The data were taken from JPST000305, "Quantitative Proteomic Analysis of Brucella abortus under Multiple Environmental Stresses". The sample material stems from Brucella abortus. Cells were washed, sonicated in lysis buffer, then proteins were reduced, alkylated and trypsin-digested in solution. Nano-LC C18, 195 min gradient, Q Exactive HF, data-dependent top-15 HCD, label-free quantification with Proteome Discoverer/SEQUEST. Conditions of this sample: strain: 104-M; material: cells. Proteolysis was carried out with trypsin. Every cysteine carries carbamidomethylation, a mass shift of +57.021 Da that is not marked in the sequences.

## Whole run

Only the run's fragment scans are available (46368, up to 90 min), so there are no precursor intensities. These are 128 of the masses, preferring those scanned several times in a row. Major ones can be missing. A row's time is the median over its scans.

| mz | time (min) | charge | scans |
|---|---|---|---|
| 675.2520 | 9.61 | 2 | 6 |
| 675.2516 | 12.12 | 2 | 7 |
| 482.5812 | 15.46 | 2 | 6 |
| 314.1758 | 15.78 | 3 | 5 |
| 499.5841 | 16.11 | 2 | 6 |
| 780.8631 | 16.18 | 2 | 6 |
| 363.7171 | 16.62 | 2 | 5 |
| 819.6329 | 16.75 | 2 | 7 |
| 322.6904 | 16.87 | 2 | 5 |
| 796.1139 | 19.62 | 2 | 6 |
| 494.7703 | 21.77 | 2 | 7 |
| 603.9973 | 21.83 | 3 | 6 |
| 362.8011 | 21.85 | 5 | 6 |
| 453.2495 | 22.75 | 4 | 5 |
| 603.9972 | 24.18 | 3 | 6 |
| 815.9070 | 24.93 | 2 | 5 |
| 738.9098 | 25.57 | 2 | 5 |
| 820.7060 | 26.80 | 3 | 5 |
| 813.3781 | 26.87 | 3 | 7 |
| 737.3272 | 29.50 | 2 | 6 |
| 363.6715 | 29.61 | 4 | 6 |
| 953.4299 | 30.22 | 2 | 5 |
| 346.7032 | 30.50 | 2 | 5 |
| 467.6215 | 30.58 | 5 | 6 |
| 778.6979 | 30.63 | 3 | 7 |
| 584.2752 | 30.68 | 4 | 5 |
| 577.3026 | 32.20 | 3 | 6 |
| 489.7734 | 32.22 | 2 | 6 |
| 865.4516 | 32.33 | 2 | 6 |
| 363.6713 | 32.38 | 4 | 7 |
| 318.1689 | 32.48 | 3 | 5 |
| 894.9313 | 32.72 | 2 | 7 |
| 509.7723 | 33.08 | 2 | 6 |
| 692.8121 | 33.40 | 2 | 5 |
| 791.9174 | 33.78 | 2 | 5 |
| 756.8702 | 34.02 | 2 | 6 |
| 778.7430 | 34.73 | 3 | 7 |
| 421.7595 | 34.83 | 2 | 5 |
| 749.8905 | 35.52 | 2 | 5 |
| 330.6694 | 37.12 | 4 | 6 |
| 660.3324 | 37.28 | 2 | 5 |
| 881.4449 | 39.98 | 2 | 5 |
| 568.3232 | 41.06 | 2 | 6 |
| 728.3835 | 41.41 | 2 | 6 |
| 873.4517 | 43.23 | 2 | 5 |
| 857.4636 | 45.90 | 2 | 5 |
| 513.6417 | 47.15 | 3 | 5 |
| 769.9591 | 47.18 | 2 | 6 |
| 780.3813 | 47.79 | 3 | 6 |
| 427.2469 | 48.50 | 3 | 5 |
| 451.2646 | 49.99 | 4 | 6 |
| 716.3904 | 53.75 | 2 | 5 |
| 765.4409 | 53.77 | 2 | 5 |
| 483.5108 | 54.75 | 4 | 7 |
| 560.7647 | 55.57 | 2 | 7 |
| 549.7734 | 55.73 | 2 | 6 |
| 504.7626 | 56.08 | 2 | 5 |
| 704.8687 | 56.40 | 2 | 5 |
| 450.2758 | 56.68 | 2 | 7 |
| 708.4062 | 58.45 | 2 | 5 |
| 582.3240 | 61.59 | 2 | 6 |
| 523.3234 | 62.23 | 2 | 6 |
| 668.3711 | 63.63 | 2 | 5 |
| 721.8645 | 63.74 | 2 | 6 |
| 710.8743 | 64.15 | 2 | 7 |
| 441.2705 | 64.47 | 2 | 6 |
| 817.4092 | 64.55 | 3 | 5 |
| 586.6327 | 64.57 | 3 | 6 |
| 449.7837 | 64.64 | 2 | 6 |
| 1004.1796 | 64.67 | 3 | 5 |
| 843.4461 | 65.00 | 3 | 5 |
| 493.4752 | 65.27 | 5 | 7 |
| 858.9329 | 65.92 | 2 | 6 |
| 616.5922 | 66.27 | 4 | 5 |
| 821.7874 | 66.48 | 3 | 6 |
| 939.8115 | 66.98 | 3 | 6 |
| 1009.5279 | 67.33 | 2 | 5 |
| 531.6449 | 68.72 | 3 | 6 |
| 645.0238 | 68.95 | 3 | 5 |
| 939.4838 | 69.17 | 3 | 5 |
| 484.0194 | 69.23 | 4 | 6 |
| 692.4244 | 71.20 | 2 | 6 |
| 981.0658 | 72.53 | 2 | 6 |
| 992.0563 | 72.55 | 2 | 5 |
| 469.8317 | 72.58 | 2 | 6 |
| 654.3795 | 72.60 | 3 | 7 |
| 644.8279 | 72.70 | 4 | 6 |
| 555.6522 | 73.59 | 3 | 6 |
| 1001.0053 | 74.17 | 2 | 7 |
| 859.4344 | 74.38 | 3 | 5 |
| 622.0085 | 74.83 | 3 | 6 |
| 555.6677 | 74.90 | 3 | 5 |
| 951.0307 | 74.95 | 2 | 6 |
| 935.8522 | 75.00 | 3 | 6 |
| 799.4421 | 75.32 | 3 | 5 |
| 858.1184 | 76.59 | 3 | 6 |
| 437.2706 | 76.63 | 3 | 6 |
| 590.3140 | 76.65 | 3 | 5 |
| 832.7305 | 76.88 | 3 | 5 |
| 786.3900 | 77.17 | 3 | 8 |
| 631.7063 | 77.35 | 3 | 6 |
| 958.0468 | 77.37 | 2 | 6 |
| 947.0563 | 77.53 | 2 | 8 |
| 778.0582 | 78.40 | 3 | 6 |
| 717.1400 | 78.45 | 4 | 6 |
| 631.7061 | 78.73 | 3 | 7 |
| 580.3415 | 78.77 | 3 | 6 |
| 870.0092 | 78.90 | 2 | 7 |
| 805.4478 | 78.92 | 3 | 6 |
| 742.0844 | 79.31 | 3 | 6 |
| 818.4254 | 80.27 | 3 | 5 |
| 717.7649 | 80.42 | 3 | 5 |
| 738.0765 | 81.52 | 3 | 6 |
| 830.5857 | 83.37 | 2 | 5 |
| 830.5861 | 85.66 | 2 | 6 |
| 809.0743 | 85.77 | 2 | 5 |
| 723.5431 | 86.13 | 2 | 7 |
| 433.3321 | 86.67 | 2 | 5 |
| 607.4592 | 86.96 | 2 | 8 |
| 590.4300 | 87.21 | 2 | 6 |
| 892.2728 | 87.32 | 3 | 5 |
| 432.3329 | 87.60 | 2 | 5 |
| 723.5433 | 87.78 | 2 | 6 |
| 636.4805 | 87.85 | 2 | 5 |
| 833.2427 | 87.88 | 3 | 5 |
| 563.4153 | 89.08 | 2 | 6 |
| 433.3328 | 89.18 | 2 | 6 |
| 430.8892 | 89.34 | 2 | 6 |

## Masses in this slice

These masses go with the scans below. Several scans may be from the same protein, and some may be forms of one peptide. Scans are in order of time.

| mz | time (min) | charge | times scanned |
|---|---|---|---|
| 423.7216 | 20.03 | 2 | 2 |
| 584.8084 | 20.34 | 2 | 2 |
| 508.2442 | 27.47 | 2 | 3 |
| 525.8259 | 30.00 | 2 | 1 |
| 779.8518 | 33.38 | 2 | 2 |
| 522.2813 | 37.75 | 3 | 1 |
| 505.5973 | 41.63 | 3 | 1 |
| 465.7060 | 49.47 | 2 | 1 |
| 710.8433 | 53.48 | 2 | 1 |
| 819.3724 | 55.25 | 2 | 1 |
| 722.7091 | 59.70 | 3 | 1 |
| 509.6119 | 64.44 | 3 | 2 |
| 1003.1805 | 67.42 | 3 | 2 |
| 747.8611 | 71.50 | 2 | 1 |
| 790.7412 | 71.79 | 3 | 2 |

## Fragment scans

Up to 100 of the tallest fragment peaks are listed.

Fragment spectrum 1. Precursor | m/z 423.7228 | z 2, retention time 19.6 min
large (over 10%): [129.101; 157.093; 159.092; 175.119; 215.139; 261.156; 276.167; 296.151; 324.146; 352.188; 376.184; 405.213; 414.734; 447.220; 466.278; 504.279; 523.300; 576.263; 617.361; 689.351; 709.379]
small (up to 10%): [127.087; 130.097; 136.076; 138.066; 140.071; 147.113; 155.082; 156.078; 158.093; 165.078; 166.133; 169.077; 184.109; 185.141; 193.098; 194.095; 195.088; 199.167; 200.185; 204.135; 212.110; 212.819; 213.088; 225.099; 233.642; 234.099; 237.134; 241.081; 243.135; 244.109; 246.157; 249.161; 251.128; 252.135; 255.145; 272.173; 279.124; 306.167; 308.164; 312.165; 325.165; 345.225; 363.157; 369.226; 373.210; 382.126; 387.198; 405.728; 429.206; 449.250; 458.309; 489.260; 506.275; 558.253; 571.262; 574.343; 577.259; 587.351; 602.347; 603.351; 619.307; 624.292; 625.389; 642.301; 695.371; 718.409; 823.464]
Peptide call: HWGPPPR
Reliability: very high, 99%
Protein: Lectin-like protein BA14k (BruAb1_0183, Q57FJ0)
Annotated peaks: y1-NH3 (158.093) | immonium W (159.092) | y1 (175.119) | y4^2+ (233.642) | int GPP (252.135) | y2-NH3 (255.145) | y2 (272.173) | a2 (296.151) | b2 (324.146) | b3-H2O (363.157) | y3 (369.226) | y4-NH3 (449.250) | y4 (466.278) | y5-NH3 (506.275) | y5 (523.300) | y6 (709.379)

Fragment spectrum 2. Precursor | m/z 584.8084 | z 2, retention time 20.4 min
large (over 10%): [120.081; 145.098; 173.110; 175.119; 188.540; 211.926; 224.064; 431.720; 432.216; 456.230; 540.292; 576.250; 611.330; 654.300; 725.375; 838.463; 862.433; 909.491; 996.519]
Peptide call: TASALNAVHER
Reliability: very high, 99%
Protein: S-adenosylmethionine:tRNA ribosyltransferase-isomerase (queA, Q57D45)
Annotated peaks: a2 (145.098) | y1 (175.119) | y4 (540.292) | y5 (611.330) | y6 (725.375) | y7 (838.463) | y8 (909.491) | y9 (996.519)

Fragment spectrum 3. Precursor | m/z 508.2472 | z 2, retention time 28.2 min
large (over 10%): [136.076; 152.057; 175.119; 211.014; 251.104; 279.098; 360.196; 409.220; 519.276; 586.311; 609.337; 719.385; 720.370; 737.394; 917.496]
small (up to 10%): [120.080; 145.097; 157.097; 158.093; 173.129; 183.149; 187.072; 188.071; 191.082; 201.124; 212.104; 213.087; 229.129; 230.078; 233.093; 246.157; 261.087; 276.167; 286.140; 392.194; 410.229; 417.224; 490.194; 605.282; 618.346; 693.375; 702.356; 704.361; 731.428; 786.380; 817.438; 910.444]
Peptide call: DYQTVYAR
Reliability: very high, 99%
Protein: S-adenosylmethionine:tRNA ribosyltransferase-isomerase (queA, Q57D45)
Annotated peaks: immonium Y (136.076) | y1-NH3 (158.093) | int TV-CO (173.129) | y1 (175.119) | int TV (201.124) | y2-NH3 (229.129) | y2 (246.157) | a2 (251.104) | b2-H2O (261.087) | b2 (279.098) | y6-H2O^2+ (360.196) | y3-NH3 (392.194) | y3 (409.220) | b4-H2O (490.194) | y5 (609.337) | y6-H2O (719.385) | y6-NH3 (720.370) | y6 (737.394)

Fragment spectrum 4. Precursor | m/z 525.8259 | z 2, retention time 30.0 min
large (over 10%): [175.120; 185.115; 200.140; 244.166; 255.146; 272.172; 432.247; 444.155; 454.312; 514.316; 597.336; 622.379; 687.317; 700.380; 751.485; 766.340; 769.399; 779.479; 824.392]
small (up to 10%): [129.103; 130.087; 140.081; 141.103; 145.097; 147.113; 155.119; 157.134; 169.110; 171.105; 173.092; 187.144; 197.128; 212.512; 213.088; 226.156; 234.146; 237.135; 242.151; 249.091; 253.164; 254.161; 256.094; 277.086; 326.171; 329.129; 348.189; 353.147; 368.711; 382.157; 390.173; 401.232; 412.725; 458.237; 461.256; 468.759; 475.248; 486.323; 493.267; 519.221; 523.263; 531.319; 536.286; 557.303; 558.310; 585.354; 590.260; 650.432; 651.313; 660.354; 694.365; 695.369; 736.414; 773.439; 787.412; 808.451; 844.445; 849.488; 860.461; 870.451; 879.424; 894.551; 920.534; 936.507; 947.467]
Peptide call: IALRPVEPR
Reliability: very high, 98%
Protein: S-adenosylmethionine:tRNA ribosyltransferase-isomerase (queA, Q57D45)
Annotated peaks: a2 (157.134) | y1 (175.120) | y2-H2O (254.161) | y2-NH3 (255.146) | y2 (272.172) | int PVE (326.171) | y6-NH3^2+ (368.711) | b4 (454.312) | y5 (597.336) | b6 (650.432) | y6-NH3 (736.414) | a7 (751.485) | b7 (779.479) | y7-NH3 (849.488) | y8-NH3 (920.534)
Likely also present: LGALHVEGPR (2+), giving b3 (242.151) | y4 (458.237) | y5 (557.303) | y6 (694.365)

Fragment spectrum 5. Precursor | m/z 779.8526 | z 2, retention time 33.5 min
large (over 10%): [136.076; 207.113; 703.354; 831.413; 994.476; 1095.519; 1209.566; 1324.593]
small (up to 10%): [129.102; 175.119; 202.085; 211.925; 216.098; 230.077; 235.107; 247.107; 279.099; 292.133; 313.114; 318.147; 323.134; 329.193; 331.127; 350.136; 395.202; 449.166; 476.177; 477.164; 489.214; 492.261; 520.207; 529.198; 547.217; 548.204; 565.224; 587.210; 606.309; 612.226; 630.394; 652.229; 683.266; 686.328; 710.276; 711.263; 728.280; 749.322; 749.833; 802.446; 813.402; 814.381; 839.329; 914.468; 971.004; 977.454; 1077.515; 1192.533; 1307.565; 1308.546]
Peptide call: AYDNTYQPNYGPR
Reliability: very high, 99%
Protein: Lectin-like protein BA14k (BruAb1_0183, Q57FJ0)
Annotated peaks: immonium Y (136.076) | y1 (175.119) | int DN-CO (202.085) | a2 (207.113) | int NT (216.098) | int DN (230.077) | b2 (235.107) | int YD (279.099) | int DNT-H2O (313.114) | int YGP (318.147) | y3 (329.193) | int DNT (331.127) | b3 (350.136) | y4 (492.261) | b5-H2O (547.217) | b5-NH3 (548.204) | b5 (565.224) | y5 (606.309) | y6-NH3 (686.328) | y6 (703.354) | b6-H2O (710.276) | b6-NH3 (711.263) | b6 (728.280) | y7-NH3 (814.381) | y7 (831.413) | b7-NH3 (839.329) | y8-NH3 (977.454) | y8 (994.476) | y9-H2O (1077.515) | y9 (1095.519) | y10-NH3 (1192.533) | y10 (1209.566) | y11-NH3 (1307.565) | y11 (1324.593)

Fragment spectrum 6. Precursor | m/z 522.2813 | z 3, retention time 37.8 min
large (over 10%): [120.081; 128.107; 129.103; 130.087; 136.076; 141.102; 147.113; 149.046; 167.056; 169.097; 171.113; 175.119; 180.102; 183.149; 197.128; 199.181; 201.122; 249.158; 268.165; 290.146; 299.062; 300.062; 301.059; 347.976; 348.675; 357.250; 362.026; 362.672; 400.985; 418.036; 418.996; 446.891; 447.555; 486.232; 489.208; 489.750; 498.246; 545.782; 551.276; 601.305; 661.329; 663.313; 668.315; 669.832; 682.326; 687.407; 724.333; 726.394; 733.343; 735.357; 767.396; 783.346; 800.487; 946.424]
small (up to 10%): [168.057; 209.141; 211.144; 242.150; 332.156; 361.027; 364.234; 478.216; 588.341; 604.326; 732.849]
Peptide call: LLHVRPGEPFEDR
Reliability: very high, 99%
Protein: S-adenosylmethionine:tRNA ribosyltransferase-isomerase (queA, Q57D45)
Annotated peaks: immonium F (120.081) | y1 (175.119) | a2 (199.181) | y2 (290.146) | y5^2+ (332.156) | b3 (364.234) | y11^3+ (446.891) | y10^2+ (601.305) | y11-NH3^2+ (661.329) | y5 (663.313) | y11^2+ (669.832) | y8 (946.424)

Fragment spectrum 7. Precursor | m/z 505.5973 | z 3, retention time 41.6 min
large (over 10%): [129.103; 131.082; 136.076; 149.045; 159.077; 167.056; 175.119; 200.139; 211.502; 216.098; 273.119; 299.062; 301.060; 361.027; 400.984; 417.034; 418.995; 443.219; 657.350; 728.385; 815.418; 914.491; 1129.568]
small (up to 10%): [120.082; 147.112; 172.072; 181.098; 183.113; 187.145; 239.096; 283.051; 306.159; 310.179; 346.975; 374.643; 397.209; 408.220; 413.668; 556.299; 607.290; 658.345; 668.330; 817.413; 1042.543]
Peptide call: TGNISQVSATLHMR
Reliability: very high, 99%
Protein: S-adenosylmethionine:tRNA ribosyltransferase-isomerase (queA, Q57D45)
Annotated peaks: a2 (131.082) | b2 (159.077) | y1 (175.119) | b3 (273.119) | y2 (306.159) | y7^2+ (408.220) | y3 (443.219) | y4 (556.299) | y5 (657.350) | y6 (728.385) | y7 (815.418) | y8 (914.491) | y9 (1042.543) | y10 (1129.568)

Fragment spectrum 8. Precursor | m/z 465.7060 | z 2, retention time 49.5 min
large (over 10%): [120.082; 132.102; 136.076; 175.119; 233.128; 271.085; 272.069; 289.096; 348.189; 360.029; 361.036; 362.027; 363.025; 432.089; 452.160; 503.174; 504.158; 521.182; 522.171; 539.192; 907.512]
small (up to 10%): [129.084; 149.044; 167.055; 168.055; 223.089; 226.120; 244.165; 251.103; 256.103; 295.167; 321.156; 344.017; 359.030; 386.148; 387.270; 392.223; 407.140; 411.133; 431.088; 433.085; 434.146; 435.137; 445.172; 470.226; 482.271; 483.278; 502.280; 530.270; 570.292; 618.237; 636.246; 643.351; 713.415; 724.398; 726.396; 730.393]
Peptide call: QCYSPYL
Reliability: very high, 99%
Protein: Lectin-like protein BA14k (BruAb1_0183, Q57FJ0)
Annotated peaks: y1 (132.102) | immonium Y (136.076) | int YS (251.103) | b2-H2O (271.085) | b2-NH3 (272.069) | b2 (289.096) | y2 (295.167) | y3 (392.223) | int CYS (411.133) | b3-H2O (434.146) | b3-NH3 (435.137) | b3 (452.160) | b4-H2O (521.182) | b4-NH3 (522.171) | b4 (539.192) | b5-H2O (618.237) | b5 (636.246)

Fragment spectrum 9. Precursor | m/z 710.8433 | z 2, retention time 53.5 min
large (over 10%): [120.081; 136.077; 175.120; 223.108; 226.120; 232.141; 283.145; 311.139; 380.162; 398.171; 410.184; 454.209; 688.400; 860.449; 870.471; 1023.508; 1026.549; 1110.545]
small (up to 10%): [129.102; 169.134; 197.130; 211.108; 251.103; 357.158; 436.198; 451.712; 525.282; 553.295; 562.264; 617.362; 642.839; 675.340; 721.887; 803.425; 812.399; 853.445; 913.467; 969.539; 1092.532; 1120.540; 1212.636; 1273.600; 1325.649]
Peptide call: FYSYGDASLLER
Reliability: very high, 99%
Protein: S-adenosylmethionine:tRNA ribosyltransferase-isomerase (queA, Q57D45)
Annotated peaks: immonium F (120.081) | immonium Y (136.077) | y1 (175.120) | int YS-CO (223.108) | int YS (251.103) | a2 (283.145) | b2 (311.139) | b3-H2O (380.162) | b3 (398.171) | y5 (617.362) | y6 (688.400) | y7 (803.425) | y8 (860.449) | y9 (1023.508) | y10-H2O (1092.532) | y10 (1110.545) | y11 (1273.600)

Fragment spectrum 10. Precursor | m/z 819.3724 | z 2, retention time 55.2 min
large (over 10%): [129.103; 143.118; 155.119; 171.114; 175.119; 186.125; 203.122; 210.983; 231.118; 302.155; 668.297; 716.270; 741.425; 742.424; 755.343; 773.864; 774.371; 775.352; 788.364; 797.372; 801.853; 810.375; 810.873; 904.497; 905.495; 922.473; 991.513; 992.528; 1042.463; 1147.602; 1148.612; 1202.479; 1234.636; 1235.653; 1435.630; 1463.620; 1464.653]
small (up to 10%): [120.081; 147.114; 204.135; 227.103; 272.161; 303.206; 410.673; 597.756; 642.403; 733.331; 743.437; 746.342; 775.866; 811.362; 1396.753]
Peptide call: unknown

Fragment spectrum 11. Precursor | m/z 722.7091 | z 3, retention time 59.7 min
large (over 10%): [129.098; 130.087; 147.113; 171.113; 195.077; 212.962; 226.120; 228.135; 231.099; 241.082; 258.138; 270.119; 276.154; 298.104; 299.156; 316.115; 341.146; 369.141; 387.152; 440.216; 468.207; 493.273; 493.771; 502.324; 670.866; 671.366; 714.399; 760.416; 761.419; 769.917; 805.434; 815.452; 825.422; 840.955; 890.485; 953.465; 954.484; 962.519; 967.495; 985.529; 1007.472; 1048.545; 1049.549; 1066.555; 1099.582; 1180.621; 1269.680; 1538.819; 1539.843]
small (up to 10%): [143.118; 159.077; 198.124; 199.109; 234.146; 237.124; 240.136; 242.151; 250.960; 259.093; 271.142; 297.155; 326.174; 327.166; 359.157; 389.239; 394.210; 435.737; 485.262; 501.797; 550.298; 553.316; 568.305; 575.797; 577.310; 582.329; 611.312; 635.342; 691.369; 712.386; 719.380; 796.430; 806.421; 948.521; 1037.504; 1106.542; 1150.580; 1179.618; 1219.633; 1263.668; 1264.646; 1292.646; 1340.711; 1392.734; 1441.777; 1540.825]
Peptide call: EEGAVAAPTAGLHFTPDLLEK
Reliability: very high, 99%
Protein: S-adenosylmethionine:tRNA ribosyltransferase-isomerase (queA, Q57D45)
Annotated peaks: y1-NH3 (130.087) | int AV-CO (143.118) | y1 (147.113) | int AV (171.113) | int PT (199.109) | int GAV (228.135) | a2 (231.099) | int AAP (240.136) | b2-H2O (241.082) | int AVA (242.151) | b2 (259.093) | y2 (276.154) | b3-H2O (298.104) | b3 (316.115) | int PDL (326.174) | int PTAG (327.166) | a4 (359.157) | b4-H2O (369.141) | b4 (387.152) | y3 (389.239) | b5-H2O (468.207) | y4 (502.324) | y9^2+ (550.298) | int PTAGLH (577.310) | y11^2+ (635.342) | y12^2+ (670.866) | y12^2+ M+1 (671.366) | y13-H2O^2+ (712.386) | y6 (714.399) | y14^2+ (769.917) | y15-H2O^2+ (796.430) | y15^2+ (805.434) | y7 (815.452) | y16^2+ (840.955) | y17^2+ (890.485) | y8 (962.519) | y9 (1099.582) | y11 (1269.680) | y12 (1340.711) | y13 (1441.777) | y14 (1538.819)

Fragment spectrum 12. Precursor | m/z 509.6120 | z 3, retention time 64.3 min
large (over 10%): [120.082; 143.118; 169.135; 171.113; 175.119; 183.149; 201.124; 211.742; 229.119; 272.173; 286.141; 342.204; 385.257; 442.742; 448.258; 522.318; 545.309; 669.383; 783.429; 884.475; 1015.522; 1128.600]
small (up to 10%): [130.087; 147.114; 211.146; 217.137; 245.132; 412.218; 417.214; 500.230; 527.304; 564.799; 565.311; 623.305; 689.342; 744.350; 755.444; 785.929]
Peptide call: AVDLLMTNFHLPR
Reliability: very high, 99%
Protein: S-adenosylmethionine:tRNA ribosyltransferase-isomerase (queA, Q57D45)
Annotated peaks: immonium F (120.082) | a2 (143.118) | b2 (171.113) | y1 (175.119) | int LP-CO (183.149) | int DL-CO (201.124) | int LP (211.146) | int LM-CO (217.137) | int DL (229.119) | int LM (245.132) | y2 (272.173) | b3 (286.141) | int DLL (342.204) | y3 (385.257) | y7^2+ (442.742) | int TNFH (500.230) | y4 (522.318) | y9^2+ (564.799) | y5 (669.383) | y6 (783.429) | y7 (884.475) | y8 (1015.522) | y9 (1128.600)

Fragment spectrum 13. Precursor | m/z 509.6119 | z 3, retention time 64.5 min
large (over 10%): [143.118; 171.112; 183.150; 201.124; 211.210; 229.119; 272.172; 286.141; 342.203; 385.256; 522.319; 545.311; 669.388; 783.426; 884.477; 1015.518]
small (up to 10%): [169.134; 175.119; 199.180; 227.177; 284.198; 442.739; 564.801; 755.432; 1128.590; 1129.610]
The same precursor as scan 12 and at about the same time. Recurring here: that scan's y4, y5, y6, y7, y7^2+, y8, y9 and y9^2+.
Peptide call: AVDLLMTNFHLPR
Reliability: very high, 99%
Protein: S-adenosylmethionine:tRNA ribosyltransferase-isomerase (queA, Q57D45)
Annotated peaks: a2 (143.118) | b2 (171.112) | y1 (175.119) | int LL-CO (199.180) | int DL-CO (201.124) | int LL (227.177) | int DL (229.119) | y2 (272.172) | b3 (286.141) | int DLL (342.203) | y3 (385.256) | y7^2+ (442.739) | y4 (522.319) | y9^2+ (564.801) | y5 (669.388) | y6 (783.426) | y7 (884.477) | y8 (1015.518) | y9 (1128.590)

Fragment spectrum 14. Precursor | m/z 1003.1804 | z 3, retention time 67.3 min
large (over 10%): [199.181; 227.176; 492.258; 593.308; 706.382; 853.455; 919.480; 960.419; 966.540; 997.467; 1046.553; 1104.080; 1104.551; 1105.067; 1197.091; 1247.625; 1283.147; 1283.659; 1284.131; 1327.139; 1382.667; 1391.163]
Peptide call: LIESATGEDGVVRPWSGATDIFITPGYR
Reliability: high, 90%
Protein: S-adenosylmethionine:tRNA ribosyltransferase-isomerase (queA, Q57D45)
Annotated peaks: a2 (199.181) | b2 (227.176) | y4 (492.258) | y5 (593.308) | y6 (706.382) | y7 (853.455) | y8 (966.540) | y19^2+ (1046.553) | y20^2+ (1104.080) | y22^2+ (1197.091) | y23^2+ (1247.625) | y24^2+ (1283.147) | y24^2+ M+1 (1283.659) | b26-NH3^2+ (1327.139) | y26-NH3^2+ (1382.667) | y26^2+ (1391.163)

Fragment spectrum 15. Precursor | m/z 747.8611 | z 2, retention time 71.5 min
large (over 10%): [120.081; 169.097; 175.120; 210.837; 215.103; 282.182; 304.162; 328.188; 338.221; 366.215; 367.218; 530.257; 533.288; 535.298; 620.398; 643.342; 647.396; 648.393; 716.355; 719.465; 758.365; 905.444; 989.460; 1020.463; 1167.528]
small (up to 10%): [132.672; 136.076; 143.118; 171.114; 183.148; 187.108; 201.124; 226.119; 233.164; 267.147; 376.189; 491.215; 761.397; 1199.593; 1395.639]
Peptide call: VDLFDFDLPEER
Reliability: very high, 99%
Protein: S-adenosylmethionine:tRNA ribosyltransferase-isomerase (queA, Q57D45)
Annotated peaks: immonium F (120.081) | y1 (175.120) | a2 (187.108) | b2 (215.103) | y2 (304.162) | b3 (328.188) | int DLF (376.189) | int DLFD (491.215) | y4 (530.257) | y5 (643.342) | y6 (758.365) | y7 (905.444) | y8 (1020.463) | y9 (1167.528) | y11 (1395.639)

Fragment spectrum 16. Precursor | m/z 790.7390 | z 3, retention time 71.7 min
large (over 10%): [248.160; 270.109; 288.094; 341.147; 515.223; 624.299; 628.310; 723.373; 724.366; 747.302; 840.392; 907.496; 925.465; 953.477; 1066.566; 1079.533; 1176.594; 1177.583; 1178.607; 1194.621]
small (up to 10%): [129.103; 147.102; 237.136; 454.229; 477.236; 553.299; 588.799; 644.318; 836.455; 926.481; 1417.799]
Peptide call: HVYDLPDLLQPGDALVFNDTK
Reliability: very high, 99%
Protein: S-adenosylmethionine:tRNA ribosyltransferase-isomerase (queA, Q57D45)
Annotated peaks: y1-H2O (129.103) | b2 (237.136) | y2 (248.160) | int PGD (270.109) | int PGDA (341.147) | int PGDAL (454.229) | y4 (477.236) | b4 (515.223) | int PGDALV (553.299) | y11^2+ (588.799) | y5 (624.299) | b5 (628.310) | y12-NH3^2+ (644.318) | y6 (723.373) | y7 (836.455) | b7 (840.392) | y8 (907.496) | b8 (953.477) | b9 (1066.566) | y10 (1079.533) | y11 (1176.594) | b10-NH3 (1177.583) | b10 (1194.621)

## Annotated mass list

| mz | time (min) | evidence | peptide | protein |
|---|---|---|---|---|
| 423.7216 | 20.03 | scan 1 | HWGPPPR | Lectin-like protein BA14k (Q57FJ0) |
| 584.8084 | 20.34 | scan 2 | TASALNAVHER | queA |
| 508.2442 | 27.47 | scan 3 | DYQTVYAR | queA |
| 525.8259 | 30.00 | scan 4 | IALRPVEPR | queA |
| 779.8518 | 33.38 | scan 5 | AYDNTYQPNYGPR | Lectin-like protein BA14k (Q57FJ0) |
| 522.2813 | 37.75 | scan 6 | LLHVRPGEPFEDR | queA |
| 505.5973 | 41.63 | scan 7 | TGNISQVSATLHMR | queA |
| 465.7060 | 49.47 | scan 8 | QCYSPYL | Lectin-like protein BA14k (Q57FJ0) |
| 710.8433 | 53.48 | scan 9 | FYSYGDASLLER | queA |
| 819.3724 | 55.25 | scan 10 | unknown | - |
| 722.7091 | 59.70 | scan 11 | EEGAVAAPTAGLHFTPDLLEK | queA |
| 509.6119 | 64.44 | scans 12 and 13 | AVDLLMTNFHLPR | queA |
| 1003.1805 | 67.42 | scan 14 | LIESATGEDGVVRPWSGATDIFITPGYR | queA |
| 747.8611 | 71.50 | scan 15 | VDLFDFDLPEER | queA |
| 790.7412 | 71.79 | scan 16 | HVYDLPDLLQPGDALVFNDTK | queA |

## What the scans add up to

- Scans 1, 5 and 8: 3 peptides of Lectin-like protein BA14k (BruAb1_0183, Q57FJ0). These scans cover residues 82-88, 109-121 and 123-129 of its 129 residues.
- Scans 2, 3, 4, 6, 7, 9, 11, 12, 13, 14, 15 and 16: 11 peptides of S-adenosylmethionine:tRNA ribosyltransferase-isomerase (queA, Q57D45). These scans cover residues 3-23, 28-61, 74-87, 176-204, 248-258, 272-299, 302-314 and 344-355 of its 363 residues.